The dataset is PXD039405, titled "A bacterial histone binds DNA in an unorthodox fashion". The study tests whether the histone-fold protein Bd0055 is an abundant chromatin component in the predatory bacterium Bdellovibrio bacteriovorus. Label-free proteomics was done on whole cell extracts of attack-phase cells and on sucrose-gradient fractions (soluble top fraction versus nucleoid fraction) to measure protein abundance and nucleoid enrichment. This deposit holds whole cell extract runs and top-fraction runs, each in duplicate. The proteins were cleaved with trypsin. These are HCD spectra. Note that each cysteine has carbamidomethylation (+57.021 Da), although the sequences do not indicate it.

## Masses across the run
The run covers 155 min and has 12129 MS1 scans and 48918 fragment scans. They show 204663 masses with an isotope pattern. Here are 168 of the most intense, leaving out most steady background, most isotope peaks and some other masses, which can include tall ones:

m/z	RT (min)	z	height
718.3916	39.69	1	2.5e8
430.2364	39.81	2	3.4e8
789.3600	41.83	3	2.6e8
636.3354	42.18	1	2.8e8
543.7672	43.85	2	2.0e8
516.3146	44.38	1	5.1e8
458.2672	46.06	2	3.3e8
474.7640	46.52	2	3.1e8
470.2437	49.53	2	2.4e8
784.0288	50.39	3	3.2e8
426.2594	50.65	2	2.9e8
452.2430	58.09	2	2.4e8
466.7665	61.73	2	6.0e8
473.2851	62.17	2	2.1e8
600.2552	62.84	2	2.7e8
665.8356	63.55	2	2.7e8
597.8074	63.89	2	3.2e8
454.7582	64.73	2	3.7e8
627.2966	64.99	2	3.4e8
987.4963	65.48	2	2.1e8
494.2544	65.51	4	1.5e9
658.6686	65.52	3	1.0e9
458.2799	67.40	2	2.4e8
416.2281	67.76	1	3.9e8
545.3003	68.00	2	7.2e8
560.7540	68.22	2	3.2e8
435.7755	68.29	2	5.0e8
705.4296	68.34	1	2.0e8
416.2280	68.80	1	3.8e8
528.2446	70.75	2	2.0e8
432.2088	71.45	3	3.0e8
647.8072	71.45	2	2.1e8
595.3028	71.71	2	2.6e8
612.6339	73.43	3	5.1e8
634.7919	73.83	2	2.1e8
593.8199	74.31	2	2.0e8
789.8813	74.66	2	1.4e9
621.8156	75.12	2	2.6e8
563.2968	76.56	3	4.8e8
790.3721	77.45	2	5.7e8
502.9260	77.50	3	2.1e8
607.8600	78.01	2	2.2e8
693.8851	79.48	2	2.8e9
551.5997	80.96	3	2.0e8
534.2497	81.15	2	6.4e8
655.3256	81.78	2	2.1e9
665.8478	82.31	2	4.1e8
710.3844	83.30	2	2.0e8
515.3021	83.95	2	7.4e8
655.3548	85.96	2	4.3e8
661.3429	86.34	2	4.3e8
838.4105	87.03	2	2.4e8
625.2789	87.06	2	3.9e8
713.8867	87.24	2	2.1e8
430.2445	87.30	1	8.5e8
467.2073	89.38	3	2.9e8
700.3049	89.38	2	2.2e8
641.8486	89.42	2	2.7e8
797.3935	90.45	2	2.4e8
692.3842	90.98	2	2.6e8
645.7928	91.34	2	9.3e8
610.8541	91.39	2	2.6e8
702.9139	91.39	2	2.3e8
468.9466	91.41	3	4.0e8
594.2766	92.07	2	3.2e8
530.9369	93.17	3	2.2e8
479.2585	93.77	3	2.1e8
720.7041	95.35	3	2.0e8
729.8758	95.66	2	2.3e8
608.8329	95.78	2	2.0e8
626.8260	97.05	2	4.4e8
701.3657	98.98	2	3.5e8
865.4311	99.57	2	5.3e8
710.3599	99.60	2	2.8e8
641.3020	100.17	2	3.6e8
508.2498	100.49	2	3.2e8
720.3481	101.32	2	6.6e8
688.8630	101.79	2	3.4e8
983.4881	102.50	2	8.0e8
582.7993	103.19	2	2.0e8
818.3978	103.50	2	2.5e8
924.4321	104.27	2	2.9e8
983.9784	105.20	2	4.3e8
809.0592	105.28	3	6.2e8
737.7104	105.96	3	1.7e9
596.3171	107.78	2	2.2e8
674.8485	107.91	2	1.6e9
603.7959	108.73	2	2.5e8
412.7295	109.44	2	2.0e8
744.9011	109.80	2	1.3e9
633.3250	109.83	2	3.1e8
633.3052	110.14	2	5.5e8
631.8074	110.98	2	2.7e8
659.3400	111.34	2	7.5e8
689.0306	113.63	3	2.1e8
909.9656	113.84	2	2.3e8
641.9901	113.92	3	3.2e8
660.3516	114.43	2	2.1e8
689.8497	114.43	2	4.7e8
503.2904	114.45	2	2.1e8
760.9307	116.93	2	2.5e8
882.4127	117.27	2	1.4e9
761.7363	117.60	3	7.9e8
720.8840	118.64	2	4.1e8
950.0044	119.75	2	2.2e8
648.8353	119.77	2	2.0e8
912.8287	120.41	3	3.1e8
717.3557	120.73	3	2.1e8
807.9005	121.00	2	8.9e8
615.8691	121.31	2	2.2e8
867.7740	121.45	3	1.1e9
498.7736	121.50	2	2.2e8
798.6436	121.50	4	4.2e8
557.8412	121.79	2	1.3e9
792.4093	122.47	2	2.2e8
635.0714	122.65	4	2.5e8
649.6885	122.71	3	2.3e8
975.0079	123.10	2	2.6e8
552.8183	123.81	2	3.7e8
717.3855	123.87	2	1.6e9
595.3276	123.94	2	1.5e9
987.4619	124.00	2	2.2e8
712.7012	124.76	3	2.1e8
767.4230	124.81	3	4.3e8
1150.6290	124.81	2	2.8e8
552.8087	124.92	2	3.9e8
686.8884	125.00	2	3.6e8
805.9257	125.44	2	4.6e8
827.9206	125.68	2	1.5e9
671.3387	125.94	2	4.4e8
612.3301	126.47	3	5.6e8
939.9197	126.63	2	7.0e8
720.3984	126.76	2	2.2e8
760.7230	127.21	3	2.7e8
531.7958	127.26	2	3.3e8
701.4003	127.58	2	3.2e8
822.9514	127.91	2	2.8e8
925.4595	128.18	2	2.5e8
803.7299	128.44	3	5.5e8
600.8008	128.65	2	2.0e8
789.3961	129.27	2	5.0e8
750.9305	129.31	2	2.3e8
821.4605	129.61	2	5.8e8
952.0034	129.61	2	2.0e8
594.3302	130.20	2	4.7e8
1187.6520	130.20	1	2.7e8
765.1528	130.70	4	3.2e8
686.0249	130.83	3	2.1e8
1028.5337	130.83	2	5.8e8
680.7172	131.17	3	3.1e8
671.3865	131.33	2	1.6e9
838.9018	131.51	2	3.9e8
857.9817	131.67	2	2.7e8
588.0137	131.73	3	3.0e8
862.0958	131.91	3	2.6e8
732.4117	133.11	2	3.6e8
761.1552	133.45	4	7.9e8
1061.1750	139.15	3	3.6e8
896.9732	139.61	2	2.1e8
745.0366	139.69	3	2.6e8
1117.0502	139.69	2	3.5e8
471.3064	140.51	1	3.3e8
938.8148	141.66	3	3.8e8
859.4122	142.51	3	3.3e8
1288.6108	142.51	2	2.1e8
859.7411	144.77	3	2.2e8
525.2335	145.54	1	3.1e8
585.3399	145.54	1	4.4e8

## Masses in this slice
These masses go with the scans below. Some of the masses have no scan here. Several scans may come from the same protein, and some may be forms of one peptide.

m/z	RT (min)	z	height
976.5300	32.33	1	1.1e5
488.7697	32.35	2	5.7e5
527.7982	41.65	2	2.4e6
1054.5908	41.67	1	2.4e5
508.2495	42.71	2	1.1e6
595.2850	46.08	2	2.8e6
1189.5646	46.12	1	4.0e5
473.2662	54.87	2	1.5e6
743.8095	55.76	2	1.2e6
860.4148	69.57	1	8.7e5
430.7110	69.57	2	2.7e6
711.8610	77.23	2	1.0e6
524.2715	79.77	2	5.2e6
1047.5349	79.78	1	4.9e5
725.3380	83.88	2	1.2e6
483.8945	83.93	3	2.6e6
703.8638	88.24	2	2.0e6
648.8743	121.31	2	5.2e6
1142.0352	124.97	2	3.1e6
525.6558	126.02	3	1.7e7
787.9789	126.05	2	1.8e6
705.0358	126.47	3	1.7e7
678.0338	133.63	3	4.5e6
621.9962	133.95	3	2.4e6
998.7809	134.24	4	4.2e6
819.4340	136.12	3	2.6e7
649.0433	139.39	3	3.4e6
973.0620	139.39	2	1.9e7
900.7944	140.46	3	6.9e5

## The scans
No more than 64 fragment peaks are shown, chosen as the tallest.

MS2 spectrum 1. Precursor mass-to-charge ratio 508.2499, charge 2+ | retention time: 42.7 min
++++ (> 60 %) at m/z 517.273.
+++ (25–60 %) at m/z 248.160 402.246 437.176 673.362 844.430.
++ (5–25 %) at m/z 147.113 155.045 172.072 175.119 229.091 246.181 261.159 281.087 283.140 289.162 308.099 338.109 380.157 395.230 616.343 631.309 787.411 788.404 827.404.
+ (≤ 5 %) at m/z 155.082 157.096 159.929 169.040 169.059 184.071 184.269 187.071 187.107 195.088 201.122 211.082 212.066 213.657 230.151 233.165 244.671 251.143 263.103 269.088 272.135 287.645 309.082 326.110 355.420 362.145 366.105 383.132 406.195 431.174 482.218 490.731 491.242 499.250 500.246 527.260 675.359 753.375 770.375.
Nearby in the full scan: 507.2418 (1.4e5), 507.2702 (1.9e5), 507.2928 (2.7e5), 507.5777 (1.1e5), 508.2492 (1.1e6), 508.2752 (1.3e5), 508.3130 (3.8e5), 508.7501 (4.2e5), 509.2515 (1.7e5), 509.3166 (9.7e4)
Hits:
- GNGNGVDLNR, 99%
Annotation: 175.12 y1+; 289.16 y2+; 402.25 y3+; 517.27 y4+; 616.34 y5+; 673.36 y6+; 787.41 y7+; 844.43 y8+; 172.07 b2+; 229.09 b3+; 272.14 y2-NH3+; 500.25 y4-NH3+; 770.38 y7-NH3+; 827.40 y8-NH3+; 155.05 b2-NH3+; 211.08 b3-H2O+; 212.07 b3-NH3+; 326.11 b4-NH3+; 383.13 b5-NH3+; 157.10 internal-GV

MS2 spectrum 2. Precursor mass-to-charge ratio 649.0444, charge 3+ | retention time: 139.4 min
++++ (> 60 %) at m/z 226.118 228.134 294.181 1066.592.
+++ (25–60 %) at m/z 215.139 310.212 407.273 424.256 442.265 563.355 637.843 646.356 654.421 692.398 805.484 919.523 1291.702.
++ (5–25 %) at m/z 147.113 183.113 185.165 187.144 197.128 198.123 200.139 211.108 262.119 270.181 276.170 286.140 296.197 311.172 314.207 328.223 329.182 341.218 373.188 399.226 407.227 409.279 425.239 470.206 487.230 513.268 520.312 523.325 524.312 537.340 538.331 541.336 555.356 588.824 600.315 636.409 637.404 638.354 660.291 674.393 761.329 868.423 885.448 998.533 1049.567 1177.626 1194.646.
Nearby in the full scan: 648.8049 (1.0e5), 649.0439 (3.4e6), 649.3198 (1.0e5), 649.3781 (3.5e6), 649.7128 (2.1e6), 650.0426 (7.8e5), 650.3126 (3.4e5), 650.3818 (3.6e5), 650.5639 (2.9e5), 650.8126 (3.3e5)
Hits:
- LNITLVPQFNLEGVIFK, 99%
Annotation: 147.11 y1+; 294.18 y2+; 563.36 y5+; 692.40 y6+; 805.48 y7+; 919.52 y8+; 1066.59 y9+; 1194.65 y10+; 1291.70 y11+; 646.36 y11++; 228.13 b2+; 341.22 b3+; 442.27 b4+; 555.36 b5+; 654.42 b6+; 276.17 y2-H2O+; 674.39 y6-H2O+; 1049.57 y9-NH3+; 1177.63 y10-NH3+; 588.82 y10-H2O++; 637.84 y11-NH3++; 211.11 b2-NH3+; 424.26 b4-H2O+; 425.24 b4-NH3+; 537.34 b5-H2O+; 636.41 b6-H2O+; 200.14 a2+; 187.14 internal-IT-CO; 197.13 internal-VP; 198.12 internal-PQ-CO; 215.14 internal-IT; 226.12 internal-PQ; 262.12 internal-FN; 270.18 internal-GVI; 286.14 internal-EGV; 296.20 internal-TLV-H2O; 310.21 internal-LVP; 311.17 internal-NIT-H2O; 314.21 internal-TLV; 328.22 internal-ITL; 329.18 internal-NIT; 373.19 internal-PQF; 399.23 internal-LEGV; 487.23 internal-PQFN; 600.32 internal-PQFNL

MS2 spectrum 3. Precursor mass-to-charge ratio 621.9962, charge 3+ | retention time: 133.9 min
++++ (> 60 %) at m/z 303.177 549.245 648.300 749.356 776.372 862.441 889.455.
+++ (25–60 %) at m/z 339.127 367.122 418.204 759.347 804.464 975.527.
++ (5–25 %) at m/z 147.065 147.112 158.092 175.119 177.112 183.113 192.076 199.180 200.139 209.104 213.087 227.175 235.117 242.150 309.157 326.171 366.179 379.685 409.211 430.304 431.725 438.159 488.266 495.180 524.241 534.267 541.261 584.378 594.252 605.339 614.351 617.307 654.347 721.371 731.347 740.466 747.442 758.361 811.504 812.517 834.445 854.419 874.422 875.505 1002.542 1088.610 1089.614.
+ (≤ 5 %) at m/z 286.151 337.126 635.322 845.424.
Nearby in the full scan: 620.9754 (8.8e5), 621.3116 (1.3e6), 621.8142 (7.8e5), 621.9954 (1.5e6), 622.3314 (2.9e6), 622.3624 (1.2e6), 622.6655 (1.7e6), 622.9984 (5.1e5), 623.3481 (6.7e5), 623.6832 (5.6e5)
Hits:
- AHPDITNILLQVMDAGR, 99%
Annotation: 175.12 y1+; 303.18 y3+; 418.20 y4+; 549.25 y5+; 776.37 y7+; 889.46 y8+; 1002.54 y9+; 209.10 b2+; 534.27 b5+; 749.36 b7+; 862.44 b8+; 431.73 b8++; 975.53 b9+; 488.27 b9++; 1088.61 b10+; 158.09 y1-NH3+; 286.15 y3-NH3+; 758.36 y7-H2O+; 759.35 y7-NH3+; 379.69 y7-H2O++; 617.31 b6-H2O+; 309.16 b6-H2O++; 731.35 b7-H2O+; 366.18 b7-H2O++; 834.45 a8+; 199.18 internal-IL-CO; 213.09 internal-PD; 227.18 internal-IL; 235.12 internal-HP; 242.15 internal-LQ; 326.17 internal-PDI; 541.26 internal-PDITN; 654.35 internal-PDITNI; 1089.61 b10+ M+1

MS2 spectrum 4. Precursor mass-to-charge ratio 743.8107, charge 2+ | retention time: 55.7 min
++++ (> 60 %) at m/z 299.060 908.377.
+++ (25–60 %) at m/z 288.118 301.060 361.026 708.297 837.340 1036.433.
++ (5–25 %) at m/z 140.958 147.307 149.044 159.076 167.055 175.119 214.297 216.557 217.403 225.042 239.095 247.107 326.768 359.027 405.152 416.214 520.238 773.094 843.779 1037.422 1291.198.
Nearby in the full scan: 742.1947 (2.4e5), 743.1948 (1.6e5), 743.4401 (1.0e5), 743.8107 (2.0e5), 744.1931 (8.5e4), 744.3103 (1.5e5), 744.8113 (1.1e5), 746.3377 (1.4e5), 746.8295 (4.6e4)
Hits:
- SAEYQAEGMDETR, 99%
Annotation: 175.12 y1+; 520.24 y4+; 708.30 y6+; 837.34 y7+; 908.38 y8+; 1036.43 y9+; 159.08 b2+; 288.12 b3+

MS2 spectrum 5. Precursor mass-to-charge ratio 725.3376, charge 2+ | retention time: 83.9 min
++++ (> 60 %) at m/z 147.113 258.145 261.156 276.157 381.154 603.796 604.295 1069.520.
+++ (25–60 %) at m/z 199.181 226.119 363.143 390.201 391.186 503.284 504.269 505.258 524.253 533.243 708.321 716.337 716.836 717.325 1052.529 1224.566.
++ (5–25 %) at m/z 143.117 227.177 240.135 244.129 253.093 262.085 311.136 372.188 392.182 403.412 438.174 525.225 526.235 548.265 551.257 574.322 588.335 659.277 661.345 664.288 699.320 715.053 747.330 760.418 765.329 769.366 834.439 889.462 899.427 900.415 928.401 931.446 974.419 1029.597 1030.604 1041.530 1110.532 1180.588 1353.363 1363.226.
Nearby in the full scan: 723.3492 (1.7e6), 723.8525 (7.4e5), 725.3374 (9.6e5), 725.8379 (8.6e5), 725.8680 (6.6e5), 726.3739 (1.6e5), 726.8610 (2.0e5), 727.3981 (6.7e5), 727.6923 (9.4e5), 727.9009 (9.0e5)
Hits:
- ENHGLMTYLDEK, 99%
Annotation: 147.11 y1+; 276.16 y2+; 391.19 y3+; 504.27 y4+; 899.43 y7+; 1069.52 y9+; 603.80 y10++; 381.15 b3+; 438.17 b4+; 551.26 b5+; 392.18 b7++; 258.15 y2-H2O+; 363.14 b3-H2O+; 533.24 b5-H2O+; 664.29 b6-H2O+; 765.33 b7-H2O+; 928.40 b8-H2O+; 716.34 parent-H2O++; 716.84 parent-NH3++; 604.30 y10++ M+1

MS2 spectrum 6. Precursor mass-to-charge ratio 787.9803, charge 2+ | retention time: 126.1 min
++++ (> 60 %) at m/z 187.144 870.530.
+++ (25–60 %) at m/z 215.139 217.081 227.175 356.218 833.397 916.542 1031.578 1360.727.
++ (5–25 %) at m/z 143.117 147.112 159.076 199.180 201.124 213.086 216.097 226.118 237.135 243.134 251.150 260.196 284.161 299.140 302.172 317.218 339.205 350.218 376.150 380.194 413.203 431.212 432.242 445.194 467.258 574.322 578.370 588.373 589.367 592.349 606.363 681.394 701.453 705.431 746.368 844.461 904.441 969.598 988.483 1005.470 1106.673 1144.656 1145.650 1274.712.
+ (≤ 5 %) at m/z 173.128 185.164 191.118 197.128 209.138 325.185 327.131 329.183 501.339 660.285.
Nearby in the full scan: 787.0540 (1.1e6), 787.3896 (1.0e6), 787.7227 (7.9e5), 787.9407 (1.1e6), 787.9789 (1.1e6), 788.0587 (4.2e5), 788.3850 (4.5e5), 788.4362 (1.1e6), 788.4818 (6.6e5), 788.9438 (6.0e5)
Hits:
- IIEIHVPAILESLK, 99%
Annotation: 147.11 y1+; 260.20 y2+; 870.53 y8+; 969.60 y9+; 1106.67 y10+; 227.18 b2+; 356.22 b3+; 606.36 b5+; 705.43 b6+; 199.18 a2+; 578.37 a5+; 350.22 internal-IHV; 380.19 internal-EIH
Another precursor seems to contribute: TISEIDSQISQLIK [z=2] - 215.14 b2+; 302.17 b3+; 431.21 b4+; 501.34 y4+; 588.37 y5+; 701.45 y6+; 916.54 y8+; 1031.58 y9+; 1144.66 y10+; 1360.73 y12+

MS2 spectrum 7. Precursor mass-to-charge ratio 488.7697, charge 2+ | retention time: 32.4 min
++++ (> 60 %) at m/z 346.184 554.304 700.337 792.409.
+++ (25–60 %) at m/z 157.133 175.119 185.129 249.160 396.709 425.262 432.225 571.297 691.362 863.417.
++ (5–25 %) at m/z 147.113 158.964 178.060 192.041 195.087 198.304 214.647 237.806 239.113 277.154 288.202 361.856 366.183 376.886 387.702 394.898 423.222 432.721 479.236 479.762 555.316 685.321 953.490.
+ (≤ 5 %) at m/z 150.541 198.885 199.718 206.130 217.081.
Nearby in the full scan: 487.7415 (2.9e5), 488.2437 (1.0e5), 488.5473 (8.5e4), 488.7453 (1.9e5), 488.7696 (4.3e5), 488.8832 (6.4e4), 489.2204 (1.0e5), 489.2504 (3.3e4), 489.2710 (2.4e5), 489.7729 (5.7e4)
Hits:
- LATHEHLR, 99%
Annotation: 175.12 y1+; 288.20 y2+; 425.26 y3+; 554.30 y4+; 691.36 y5+; 346.18 y5++; 792.41 y6+; 396.71 y6++; 432.23 y7++; 185.13 b2+; 387.70 y6-H2O++; 423.22 y7-H2O++; 157.13 a2+; 479.76 parent-H2O++; 239.11 internal-TH

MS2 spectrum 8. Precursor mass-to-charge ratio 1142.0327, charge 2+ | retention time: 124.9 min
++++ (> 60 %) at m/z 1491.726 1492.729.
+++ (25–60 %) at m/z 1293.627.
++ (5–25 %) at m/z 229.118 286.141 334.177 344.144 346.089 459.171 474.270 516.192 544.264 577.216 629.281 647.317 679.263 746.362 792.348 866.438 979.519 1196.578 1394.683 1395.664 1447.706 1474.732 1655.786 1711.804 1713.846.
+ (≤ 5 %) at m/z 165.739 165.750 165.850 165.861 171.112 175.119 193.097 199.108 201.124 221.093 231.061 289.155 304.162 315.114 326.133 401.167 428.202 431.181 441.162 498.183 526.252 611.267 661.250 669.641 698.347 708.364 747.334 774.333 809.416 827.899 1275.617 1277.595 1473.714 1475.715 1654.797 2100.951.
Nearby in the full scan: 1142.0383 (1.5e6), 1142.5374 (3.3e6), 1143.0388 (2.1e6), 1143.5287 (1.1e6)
Hits:
- IDDDIGYPTPGCLGTYAGLER, 99%
Annotation: 175.12 y1+; 304.16 y2+; 474.27 y4+; 708.36 y6+; 809.42 y7+; 866.44 y8+; 979.52 y9+; 1196.58 y11+; 1293.63 y12+; 647.32 y12++; 1394.68 y13+; 1491.73 y14+; 746.36 y14++; 1654.80 y15+; 827.90 y15++; 1711.80 y16+; 229.12 b2+; 344.14 b3+; 459.17 b4+; 629.28 b6+; 792.35 b7+; 1275.62 y12-H2O+; 1473.71 y14-H2O+; 326.13 b3-H2O+; 441.16 b4-H2O+; 611.27 b6-H2O+; 774.33 b7-H2O+; 201.12 a2+; 431.18 a4+; 171.11 internal-IG; 193.10 internal-GY-CO; 199.11 internal-PT; 221.09 internal-GY; 231.06 internal-DD; 286.14 internal-DIG; 315.11 internal-PGC; 334.18 internal-IGY; 346.09 internal-DDD; 401.17 internal-DDIG; 1492.73 y14+ M+1

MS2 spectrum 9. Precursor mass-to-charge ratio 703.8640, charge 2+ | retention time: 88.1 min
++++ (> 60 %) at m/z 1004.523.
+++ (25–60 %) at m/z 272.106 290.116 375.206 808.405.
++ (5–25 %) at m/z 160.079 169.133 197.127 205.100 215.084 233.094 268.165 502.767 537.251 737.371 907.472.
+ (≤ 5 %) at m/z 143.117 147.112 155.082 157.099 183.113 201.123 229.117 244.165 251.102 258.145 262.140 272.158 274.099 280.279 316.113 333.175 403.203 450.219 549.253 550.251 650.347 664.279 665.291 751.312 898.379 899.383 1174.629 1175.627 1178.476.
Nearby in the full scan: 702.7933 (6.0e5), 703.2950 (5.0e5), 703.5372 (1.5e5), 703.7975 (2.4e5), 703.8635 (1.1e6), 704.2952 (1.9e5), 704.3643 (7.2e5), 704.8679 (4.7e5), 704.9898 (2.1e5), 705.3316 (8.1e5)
Hits:
- MTGLPVASISSSEK, 99%
Annotation: 147.11 y1+; 450.22 y4+; 537.25 y5+; 737.37 y7+; 808.41 y8+; 907.47 y9+; 1004.52 y10+; 502.77 y10++; 1174.63 y12+; 233.09 b2+; 290.12 b3+; 403.20 b4+; 258.15 y2-H2O+; 215.08 b2-H2O+; 272.11 b3-H2O+; 205.10 a2+; 375.21 a4+; 169.13 internal-PV-CO; 183.11 internal-SI-H2O; 197.13 internal-PV; 201.12 internal-SI; 268.17 internal-GLP; 272.16 internal-TGL; 1175.63 y12+ M+1

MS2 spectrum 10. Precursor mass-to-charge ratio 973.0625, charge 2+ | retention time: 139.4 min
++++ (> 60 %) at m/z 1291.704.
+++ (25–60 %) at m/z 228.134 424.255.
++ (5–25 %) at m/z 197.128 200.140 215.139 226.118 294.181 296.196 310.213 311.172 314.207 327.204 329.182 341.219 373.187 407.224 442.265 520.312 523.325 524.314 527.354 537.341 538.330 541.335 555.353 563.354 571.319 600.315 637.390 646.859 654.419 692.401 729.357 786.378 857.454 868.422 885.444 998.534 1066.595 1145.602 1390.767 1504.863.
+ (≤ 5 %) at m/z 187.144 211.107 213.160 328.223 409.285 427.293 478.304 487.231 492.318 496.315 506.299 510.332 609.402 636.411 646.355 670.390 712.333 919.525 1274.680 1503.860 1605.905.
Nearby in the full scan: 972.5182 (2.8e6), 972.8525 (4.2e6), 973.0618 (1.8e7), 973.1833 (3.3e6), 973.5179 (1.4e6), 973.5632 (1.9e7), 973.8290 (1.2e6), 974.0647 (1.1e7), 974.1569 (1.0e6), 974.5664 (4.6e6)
The same neutral mass as scan 2, in a different charge state and at about the same time. Shared peaks include scan 2's b6+, y2+, y5+, y6+, y8+, y9+, y11+ and y11++.
Hits:
- LNITLVPQFNLEGVIFK, 99%
Annotation: 294.18 y2+; 563.35 y5+; 692.40 y6+; 919.53 y8+; 1066.60 y9+; 1291.70 y11+; 646.36 y11++; 1390.77 y12+; 1503.86 y13+; 228.13 b2+; 341.22 b3+; 442.27 b4+; 555.35 b5+; 654.42 b6+; 1274.68 y11-NH3+; 211.11 b2-NH3+; 424.26 b4-H2O+; 537.34 b5-H2O+; 538.33 b5-NH3+; 636.41 b6-H2O+; 637.39 b6-NH3+; 200.14 a2+; 527.35 a5+; 187.14 internal-IT-CO; 197.13 internal-VP; 213.16 internal-LV; 215.14 internal-IT; 226.12 internal-PQ; 296.20 internal-TLV-H2O; 310.21 internal-LVP; 311.17 internal-NIT-H2O; 314.21 internal-TLV; 328.22 internal-ITL; 329.18 internal-NIT; 373.19 internal-PQF; 427.29 internal-ITLV; 487.23 internal-PQFN; 600.32 internal-PQFNL; 729.36 internal-PQFNLE; 646.86 y11++ M+1; 1504.86 y13+ M+1

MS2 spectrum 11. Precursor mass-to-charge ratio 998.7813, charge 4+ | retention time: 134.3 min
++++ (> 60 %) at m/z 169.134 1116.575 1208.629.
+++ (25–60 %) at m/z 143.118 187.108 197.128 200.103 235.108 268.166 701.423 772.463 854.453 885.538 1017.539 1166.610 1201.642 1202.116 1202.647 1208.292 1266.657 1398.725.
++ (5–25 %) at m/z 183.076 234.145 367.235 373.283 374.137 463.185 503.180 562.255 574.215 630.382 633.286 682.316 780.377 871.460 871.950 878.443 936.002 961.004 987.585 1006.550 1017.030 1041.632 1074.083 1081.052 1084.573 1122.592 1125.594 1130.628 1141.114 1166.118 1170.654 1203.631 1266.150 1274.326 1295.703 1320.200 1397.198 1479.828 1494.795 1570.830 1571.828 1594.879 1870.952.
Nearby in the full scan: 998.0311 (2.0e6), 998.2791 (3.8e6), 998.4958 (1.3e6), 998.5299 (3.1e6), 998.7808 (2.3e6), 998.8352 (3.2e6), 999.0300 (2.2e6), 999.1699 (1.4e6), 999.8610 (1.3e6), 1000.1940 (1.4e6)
Hits:
- GLPVPAWHFNNNGPEVLILGGVHGDEVEGVIAAQELLK selected as M+3, 75%
- GLPVPAWHFNNN(+0.98)GPEVLILGGVHGDEVEGVIAAQELLK selected as M+2, 10%
Annotation (top candidate): 373.28 y3+; 630.38 y5+; 701.42 y6+; 772.46 y7+; 885.54 y8+; 1041.63 y10+; 1170.65 y11+; 1570.83 y15+; 854.45 y16++; 961.00 y19++; 1017.54 y20++; 1074.08 y21++; 1130.63 y22++; 1208.29 y34+++; 268.17 b3+; 367.24 b4+; 1201.64 b23-NH3++; 143.12 a2+; 1208.63 y34+++ M+1; 1571.83 y15+ M+1

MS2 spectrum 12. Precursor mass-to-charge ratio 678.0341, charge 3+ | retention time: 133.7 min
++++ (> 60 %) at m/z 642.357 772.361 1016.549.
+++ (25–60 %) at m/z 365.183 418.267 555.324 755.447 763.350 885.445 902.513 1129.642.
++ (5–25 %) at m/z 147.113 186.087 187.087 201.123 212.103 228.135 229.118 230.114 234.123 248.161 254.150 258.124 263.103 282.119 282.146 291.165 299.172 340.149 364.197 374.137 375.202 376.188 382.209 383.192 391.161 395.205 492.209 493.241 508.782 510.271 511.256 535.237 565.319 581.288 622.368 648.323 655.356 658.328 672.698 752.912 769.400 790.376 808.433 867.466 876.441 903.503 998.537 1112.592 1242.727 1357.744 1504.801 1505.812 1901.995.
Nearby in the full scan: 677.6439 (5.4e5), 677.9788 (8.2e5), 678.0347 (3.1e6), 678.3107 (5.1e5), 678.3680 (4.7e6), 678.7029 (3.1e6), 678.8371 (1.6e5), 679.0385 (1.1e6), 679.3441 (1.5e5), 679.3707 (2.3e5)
Hits:
- QGLTQFDIINFISHGITK, 99%
Annotation: 147.11 y1+; 248.16 y2+; 418.27 y4+; 555.32 y5+; 642.36 y6+; 755.45 y7+; 902.51 y8+; 508.78 y9++; 1129.64 y10+; 565.32 y10++; 1242.73 y11+; 1357.74 y12+; 1504.80 y13+; 752.91 y13++; 867.47 y15++; 186.09 b2+; 299.17 b3+; 790.38 b7+; 1016.55 b9+; 201.12 y4-NH3++; 808.43 y14-NH3++; 282.15 b3-NH3+; 382.21 b4-H2O+; 383.19 b4-NH3+; 510.27 b5-H2O+; 511.26 b5-NH3+; 658.33 b6-NH3+; 772.36 b7-H2O+; 885.45 b8-H2O+; 998.54 b9-H2O+; 1112.59 b10-H2O+; 212.10 internal-TQ-H2O; 228.14 internal-IN; 229.12 internal-DI; 230.11 internal-TQ; 263.10 internal-FD; 282.12 internal-SHG; 375.20 internal-INF; 376.19 internal-FDI; 391.16 internal-QFD; 395.21 internal-ISHG; 492.21 internal-TQFD
Another precursor seems to contribute: AWLGYGFMNDIDLEDSGK [z=3] - 258.12 b2+; 291.17 y3+; 535.24 y5+; 648.32 y6+; 763.35 y7+

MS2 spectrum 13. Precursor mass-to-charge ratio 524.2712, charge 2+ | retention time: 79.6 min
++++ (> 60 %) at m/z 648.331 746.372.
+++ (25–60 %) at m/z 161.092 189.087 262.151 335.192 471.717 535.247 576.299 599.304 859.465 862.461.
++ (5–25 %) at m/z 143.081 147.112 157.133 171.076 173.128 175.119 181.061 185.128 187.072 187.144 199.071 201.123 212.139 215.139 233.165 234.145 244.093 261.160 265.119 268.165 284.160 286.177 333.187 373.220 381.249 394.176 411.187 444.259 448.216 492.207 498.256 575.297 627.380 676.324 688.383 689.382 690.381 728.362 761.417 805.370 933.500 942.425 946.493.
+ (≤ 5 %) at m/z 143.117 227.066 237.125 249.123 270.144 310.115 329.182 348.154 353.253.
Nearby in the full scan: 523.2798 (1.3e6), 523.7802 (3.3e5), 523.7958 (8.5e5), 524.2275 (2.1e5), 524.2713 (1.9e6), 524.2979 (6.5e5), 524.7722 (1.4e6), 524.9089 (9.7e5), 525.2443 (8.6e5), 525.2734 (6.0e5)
Hits:
- TSIFTYTSK, 99%
Annotation: 147.11 y1+; 234.15 y2+; 335.19 y3+; 498.26 y4+; 599.30 y5+; 746.37 y6+; 946.49 y8+; 189.09 b2+; 728.36 y6-H2O+; 171.08 b2-H2O+; 284.16 b3-H2O+; 161.09 a2+
Another precursor seems to contribute: LATLLSDASR [z=2] - 175.12 y1+; 185.13 b2+; 262.15 y2+; 286.18 b3+; 333.19 y3+; 448.22 y4+; 535.25 y5+; 648.33 y6+; 761.42 y7+; 862.46 y8+; 933.50 y9+

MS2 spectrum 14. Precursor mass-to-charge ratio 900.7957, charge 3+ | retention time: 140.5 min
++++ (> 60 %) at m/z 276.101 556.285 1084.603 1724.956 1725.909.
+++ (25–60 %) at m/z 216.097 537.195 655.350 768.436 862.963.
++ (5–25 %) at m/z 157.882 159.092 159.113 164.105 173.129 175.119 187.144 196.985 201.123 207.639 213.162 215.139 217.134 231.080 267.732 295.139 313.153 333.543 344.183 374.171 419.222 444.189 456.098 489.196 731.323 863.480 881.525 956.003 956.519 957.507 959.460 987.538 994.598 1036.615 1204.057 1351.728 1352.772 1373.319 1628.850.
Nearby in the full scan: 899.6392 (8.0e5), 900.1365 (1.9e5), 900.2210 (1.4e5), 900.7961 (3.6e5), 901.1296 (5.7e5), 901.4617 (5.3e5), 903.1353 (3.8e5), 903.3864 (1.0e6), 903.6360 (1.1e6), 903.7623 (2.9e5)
Hits:
- SGMISVTNWPFEDLELLLVHTGNK, 90%
Annotation: 419.22 y4+; 556.29 y5+; 655.35 y6+; 768.44 y7+; 881.53 y8+; 994.60 y9+; 862.96 y15++; 956.00 y16++; 276.10 b3+; 173.13 internal-IS-CO; 201.12 internal-IS; 216.10 internal-TN; 374.17 internal-PFE; 489.20 internal-PFED; 731.32 internal-PFEDLE; 159.09 imm W

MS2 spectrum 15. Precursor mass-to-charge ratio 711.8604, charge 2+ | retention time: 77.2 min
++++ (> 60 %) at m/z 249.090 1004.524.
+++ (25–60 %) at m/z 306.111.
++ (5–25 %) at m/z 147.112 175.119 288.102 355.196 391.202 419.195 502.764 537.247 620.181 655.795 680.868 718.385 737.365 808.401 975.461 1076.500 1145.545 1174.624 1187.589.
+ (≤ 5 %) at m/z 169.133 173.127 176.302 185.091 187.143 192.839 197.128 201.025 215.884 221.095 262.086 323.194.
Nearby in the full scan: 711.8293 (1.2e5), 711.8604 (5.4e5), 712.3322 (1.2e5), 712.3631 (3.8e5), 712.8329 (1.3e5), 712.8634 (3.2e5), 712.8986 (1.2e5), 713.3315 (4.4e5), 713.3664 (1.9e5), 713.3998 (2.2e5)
Compared with scan 9, this peptide measures about 15.99 Da heavier. Recurring here: scan 9's y1+, y5+, y7+, y8+, y10+, y10++ and y12+. Shifted by that mass: that scan's b2+ to 249.09, b3+ to 306.11, b4+ to 419.20.
Hits:
- M(+15.99)TGLPVASISSSEK, 99%
Annotation: 147.11 y1+; 537.25 y5+; 737.37 y7+; 808.40 y8+; 1004.52 y10+; 502.76 y10++; 1174.62 y12+; 249.09 b2+; 306.11 b3+; 419.20 b4+; 185.09 b2-CH4SO+; 288.10 b3-H2O+; 355.20 b4-CH4SO+; 221.10 a2+; 391.20 a4+; 169.13 internal-PV-CO; 197.13 internal-PV

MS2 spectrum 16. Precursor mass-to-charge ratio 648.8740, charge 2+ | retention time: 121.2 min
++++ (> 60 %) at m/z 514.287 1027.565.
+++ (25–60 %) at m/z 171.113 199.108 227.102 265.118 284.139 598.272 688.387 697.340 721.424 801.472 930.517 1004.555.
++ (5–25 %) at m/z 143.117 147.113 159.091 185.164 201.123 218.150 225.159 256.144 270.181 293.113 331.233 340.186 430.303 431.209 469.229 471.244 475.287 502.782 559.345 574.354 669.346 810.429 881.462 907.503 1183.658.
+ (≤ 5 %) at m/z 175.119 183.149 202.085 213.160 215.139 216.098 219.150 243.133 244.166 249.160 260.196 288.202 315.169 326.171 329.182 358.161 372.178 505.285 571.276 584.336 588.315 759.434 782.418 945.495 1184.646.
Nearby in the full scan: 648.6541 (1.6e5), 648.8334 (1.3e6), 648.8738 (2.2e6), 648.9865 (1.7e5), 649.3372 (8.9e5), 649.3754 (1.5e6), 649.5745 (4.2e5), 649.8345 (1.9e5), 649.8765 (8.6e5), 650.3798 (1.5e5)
Hits:
- IGVPEIEEVIAK, 99%
Annotation: 147.11 y1+; 218.15 y2+; 331.23 y3+; 430.30 y4+; 559.35 y5+; 688.39 y6+; 801.47 y7+; 930.52 y8+; 1027.57 y9+; 514.29 y9++; 1183.66 y11+; 171.11 b2+; 270.18 b3+; 201.12 y2-NH3+; 505.29 y9-H2O++; 143.12 a2+; 185.16 internal-VI-CO; 199.11 internal-PE-CO; 213.16 internal-VI; 215.14 internal-EI-CO; 227.10 internal-PE; 243.13 internal-EI; 326.17 internal-VPE; 340.19 internal-PEI; 358.16 internal-EEV; 372.18 internal-EIE; 469.23 internal-PEIE; 471.24 internal-IEEV; 598.27 internal-PEIEE; 697.34 internal-PEIEEV
Another precursor seems to contribute: YEPWFVSQIK [z=2] - 260.20 y2+; 293.11 b2+; 475.29 y4+; 574.35 y5+; 721.42 y6+; 907.50 y7+; 1004.56 y8+

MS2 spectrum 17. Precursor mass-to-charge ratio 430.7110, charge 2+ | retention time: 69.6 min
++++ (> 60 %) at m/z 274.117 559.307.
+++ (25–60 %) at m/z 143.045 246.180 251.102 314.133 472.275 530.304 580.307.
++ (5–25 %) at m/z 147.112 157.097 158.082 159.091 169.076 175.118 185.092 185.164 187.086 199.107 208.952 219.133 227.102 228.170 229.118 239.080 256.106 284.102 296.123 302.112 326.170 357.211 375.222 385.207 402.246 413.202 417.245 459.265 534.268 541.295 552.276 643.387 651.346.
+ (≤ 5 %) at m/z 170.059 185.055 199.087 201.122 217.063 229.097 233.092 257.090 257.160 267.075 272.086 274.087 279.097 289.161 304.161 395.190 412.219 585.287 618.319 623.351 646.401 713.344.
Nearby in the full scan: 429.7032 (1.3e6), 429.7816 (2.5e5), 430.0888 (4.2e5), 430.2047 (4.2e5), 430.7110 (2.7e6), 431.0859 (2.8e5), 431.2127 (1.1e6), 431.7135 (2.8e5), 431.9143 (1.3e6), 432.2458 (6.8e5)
Hits:
- DWSPEVK, 99%
Annotation: 147.11 y1+; 246.18 y2+; 375.22 y3+; 472.28 y4+; 559.31 y5+; 302.11 b2+; 228.17 y2-H2O+; 357.21 y3-H2O+; 541.30 y5-H2O+; 284.10 b2-H2O+; 274.12 a2+; 157.10 internal-SP-CO; 185.09 internal-SP; 199.11 internal-PE-CO; 201.12 internal-EV-CO; 227.10 internal-PE; 229.12 internal-EV; 296.12 internal-SPE-H2O; 314.13 internal-SPE; 326.17 internal-PEV; 413.20 internal-SPEV; 159.09 imm W

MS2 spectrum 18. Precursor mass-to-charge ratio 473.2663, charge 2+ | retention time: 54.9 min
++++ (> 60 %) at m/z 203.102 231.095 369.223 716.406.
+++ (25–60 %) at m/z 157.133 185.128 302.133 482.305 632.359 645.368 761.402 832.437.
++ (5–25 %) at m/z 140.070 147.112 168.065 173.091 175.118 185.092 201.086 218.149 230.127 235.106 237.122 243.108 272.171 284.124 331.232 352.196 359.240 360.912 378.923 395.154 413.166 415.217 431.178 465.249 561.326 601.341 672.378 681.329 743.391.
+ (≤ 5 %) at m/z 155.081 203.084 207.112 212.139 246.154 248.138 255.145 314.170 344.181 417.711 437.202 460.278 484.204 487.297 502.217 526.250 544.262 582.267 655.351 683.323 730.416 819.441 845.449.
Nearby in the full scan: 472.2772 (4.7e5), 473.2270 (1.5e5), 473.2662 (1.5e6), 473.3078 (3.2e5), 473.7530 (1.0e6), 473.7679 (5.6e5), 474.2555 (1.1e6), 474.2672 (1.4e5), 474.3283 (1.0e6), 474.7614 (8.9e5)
Hits:
- LAEATELAK, 99%
Annotation: 147.11 y1+; 218.15 y2+; 331.23 y3+; 460.28 y4+; 561.33 y5+; 632.36 y6+; 761.40 y7+; 832.44 y8+; 185.13 b2+; 314.17 b3+; 743.39 y7-H2O+; 157.13 a2+; 344.18 internal-TEL; 415.22 internal-ATEL; 431.18 internal-EATE
Another precursor seems to contribute: TEAYIPPR [z=2] - 175.12 y1+; 231.10 b2+; 272.17 y2+; 302.13 b3+; 369.22 y3+; 482.31 y4+; 645.37 y5+; 716.41 y6+; 845.45 y7+

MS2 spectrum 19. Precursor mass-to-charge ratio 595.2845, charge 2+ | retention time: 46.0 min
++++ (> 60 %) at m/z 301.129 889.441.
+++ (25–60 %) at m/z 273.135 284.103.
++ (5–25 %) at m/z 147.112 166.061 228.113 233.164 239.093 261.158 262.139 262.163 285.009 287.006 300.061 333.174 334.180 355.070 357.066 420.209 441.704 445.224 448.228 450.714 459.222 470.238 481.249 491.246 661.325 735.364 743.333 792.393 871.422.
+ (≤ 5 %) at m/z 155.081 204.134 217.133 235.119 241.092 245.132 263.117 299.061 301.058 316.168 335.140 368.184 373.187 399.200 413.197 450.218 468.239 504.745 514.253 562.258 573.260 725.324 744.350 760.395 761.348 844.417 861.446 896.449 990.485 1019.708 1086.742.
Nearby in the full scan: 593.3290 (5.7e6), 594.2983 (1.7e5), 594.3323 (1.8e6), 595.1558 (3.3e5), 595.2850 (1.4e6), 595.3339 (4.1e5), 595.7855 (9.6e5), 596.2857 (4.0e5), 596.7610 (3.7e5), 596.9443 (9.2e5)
Hits:
- YHPGPFAGSEK, 99%
Annotation: 147.11 y1+; 420.21 y4+; 491.25 y5+; 735.36 y7+; 368.18 y7++; 792.39 y8+; 889.44 y9+; 445.22 y9++; 301.13 b2+; 871.42 y9-H2O+; 504.75 y10-H2O++; 273.14 a2+; 155.08 internal-PG; 235.12 internal-HP; 316.17 internal-PFA; 373.19 internal-GPFA; 399.20 internal-PGPF; 470.24 internal-PGPFA

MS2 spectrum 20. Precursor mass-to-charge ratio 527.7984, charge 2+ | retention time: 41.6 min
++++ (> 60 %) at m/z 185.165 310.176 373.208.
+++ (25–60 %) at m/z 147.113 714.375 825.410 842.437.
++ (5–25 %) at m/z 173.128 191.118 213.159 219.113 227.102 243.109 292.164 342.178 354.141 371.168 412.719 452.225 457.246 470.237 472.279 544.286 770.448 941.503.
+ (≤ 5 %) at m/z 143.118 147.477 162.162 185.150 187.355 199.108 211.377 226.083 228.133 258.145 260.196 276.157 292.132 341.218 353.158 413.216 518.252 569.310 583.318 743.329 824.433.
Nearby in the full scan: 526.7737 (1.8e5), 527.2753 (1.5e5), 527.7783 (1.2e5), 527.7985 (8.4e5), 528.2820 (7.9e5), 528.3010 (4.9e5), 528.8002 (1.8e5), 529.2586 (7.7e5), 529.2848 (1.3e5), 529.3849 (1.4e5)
Hits:
- IVQNQVPEK, 99%
Annotation: 147.11 y1+; 276.16 y2+; 373.21 y3+; 472.28 y4+; 714.38 y6+; 842.44 y7+; 941.50 y8+; 213.16 b2+; 341.22 b3+; 583.32 b5+; 258.15 y2-H2O+; 824.43 y7-H2O+; 825.41 y7-NH3+; 412.72 y7-H2O++; 185.17 a2+; 199.11 internal-PE-CO; 227.10 internal-PE; 228.13 internal-VQ; 243.11 internal-QN; 342.18 internal-VQN; 371.17 internal-QNQ; 470.24 internal-VQNQ

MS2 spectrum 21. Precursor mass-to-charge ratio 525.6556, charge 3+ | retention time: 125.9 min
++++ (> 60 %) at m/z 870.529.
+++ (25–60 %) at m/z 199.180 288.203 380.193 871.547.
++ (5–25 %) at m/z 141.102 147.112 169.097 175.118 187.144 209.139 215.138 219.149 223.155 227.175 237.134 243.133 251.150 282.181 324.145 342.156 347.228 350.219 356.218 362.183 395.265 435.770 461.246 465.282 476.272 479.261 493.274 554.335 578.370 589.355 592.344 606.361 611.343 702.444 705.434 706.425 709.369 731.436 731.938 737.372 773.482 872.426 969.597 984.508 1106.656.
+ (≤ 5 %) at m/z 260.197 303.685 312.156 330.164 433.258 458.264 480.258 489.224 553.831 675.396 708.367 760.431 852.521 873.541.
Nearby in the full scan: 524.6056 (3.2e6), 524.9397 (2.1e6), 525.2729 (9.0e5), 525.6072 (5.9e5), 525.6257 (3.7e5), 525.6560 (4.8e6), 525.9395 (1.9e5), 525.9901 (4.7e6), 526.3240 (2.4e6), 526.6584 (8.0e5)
The same neutral mass as scan 6, at another charge and at about the same time. Shared peaks include that scan's b3+, b5+, b6+, y1+, y2+, y8+, y9+ and y10+.
Hits:
- IIEIHVPAILESLK, 99%
Annotation: 147.11 y1+; 260.20 y2+; 347.23 y3+; 476.27 y4+; 589.36 y5+; 702.44 y6+; 773.48 y7+; 870.53 y8+; 435.77 y8++; 969.60 y9+; 1106.66 y10+; 553.83 y10++; 731.44 y13++; 227.18 b2+; 356.22 b3+; 606.36 b5+; 303.69 b5++; 705.43 b6+; 458.26 y4-H2O+; 852.52 y8-H2O+; 199.18 a2+; 141.10 internal-PA-CO; 169.10 internal-PA; 209.14 internal-HV-CO; 215.14 internal-IE-CO; 223.16 internal-IH-CO; 237.13 internal-HV; 243.13 internal-IE; 251.15 internal-IH; 282.18 internal-PAI; 312.16 internal-LES-H2O; 330.16 internal-LES; 350.22 internal-IHV; 362.18 internal-EIH-H2O; 380.19 internal-EIH; 395.27 internal-PAIL; 479.26 internal-EIHV; 493.27 internal-IEIH; 611.34 internal-PAILES; 731.94 y13++ M+1

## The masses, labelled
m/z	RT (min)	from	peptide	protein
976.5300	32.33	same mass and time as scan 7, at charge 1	LATHEHLR	Mevalonate kinase (Q6MMK0)
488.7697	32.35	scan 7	LATHEHLR	Mevalonate kinase (Q6MMK0)
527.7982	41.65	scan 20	IVQNQVPEK	clpA
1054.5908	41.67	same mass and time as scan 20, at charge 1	IVQNQVPEK	clpA
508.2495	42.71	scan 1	GNGNGVDLNR	Putative carboxypeptidase (Q6MM67)
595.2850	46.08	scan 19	YHPGPFAGSEK	Putative carboxypeptidase (Q6MM67)
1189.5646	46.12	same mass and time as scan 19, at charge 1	YHPGPFAGSEK	Putative carboxypeptidase (Q6MM67)
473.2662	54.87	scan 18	LAEATELAK	clpA
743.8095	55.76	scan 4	SAEYQAEGMDETR	clpA
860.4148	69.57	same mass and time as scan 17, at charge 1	DWSPEVK	Putative carboxypeptidase (Q6MM67)
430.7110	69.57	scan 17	DWSPEVK	Putative carboxypeptidase (Q6MM67)
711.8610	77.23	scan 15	M(+15.99)TGLPVASISSSEK	clpA
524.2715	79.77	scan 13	TSIFTYTSK	Putative carboxypeptidase (Q6MM67)
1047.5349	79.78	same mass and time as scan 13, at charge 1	TSIFTYTSK	Putative carboxypeptidase (Q6MM67)
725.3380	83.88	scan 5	ENHGLMTYLDEK	Putative carboxypeptidase (Q6MM67)
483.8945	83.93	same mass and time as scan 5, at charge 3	ENHGLMTYLDEK	Putative carboxypeptidase (Q6MM67)
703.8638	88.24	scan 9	MTGLPVASISSSEK	clpA
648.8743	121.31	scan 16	IGVPEIEEVIAK	clpA
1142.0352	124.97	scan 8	IDDDIGYPTPGCLGTYAGLER	Putative carboxypeptidase (Q6MM67)
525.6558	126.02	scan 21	IIEIHVPAILESLK	Putative carboxypeptidase (Q6MM67)
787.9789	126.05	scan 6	IIEIHVPAILESLK	Putative carboxypeptidase (Q6MM67)
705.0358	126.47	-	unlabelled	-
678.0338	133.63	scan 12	QGLTQFDIINFISHGITK	clpA
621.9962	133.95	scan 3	AHPDITNILLQVMDAGR	clpA
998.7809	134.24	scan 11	GLPVPAWHFNNNGPEVLILGGVHGDEVEGVIAAQELLK selected as M+3 (uncertain)	Putative carboxypeptidase (Q6MM67)
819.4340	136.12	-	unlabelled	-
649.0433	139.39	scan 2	LNITLVPQFNLEGVIFK	Putative carboxypeptidase (Q6MM67)
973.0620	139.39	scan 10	LNITLVPQFNLEGVIFK	Putative carboxypeptidase (Q6MM67)
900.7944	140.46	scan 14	SGMISVTNWPFEDLELLLVHTGNK	Mevalonate kinase (Q6MMK0)

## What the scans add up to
- Scans 1, 2, 5, 6, 8, 10, 11, 13, 17, 19 and 21: 9 peptides of Putative carboxypeptidase (Bd1776, Q6MM67). These scans cover residues 3-49, 59-75, 78-87, 93-99, 103-125, 161-181 and 199-212 of its 215 residues.
- Scans 3, 4, 9, 12, 15, 16, 18 and 20: 7 peptides of ATP-dependent Clp protease subunit (clpA, Q6MNG8). These scans cover residues 10-18, 134-151, 166-178, 244-252, 434-459 and 582-598 of its 776 residues.
- Scans 7 and 14: 2 peptides of Mevalonate kinase (Bd1628, Q6MMK0). These scans cover residues 151-182 of its 299 residues.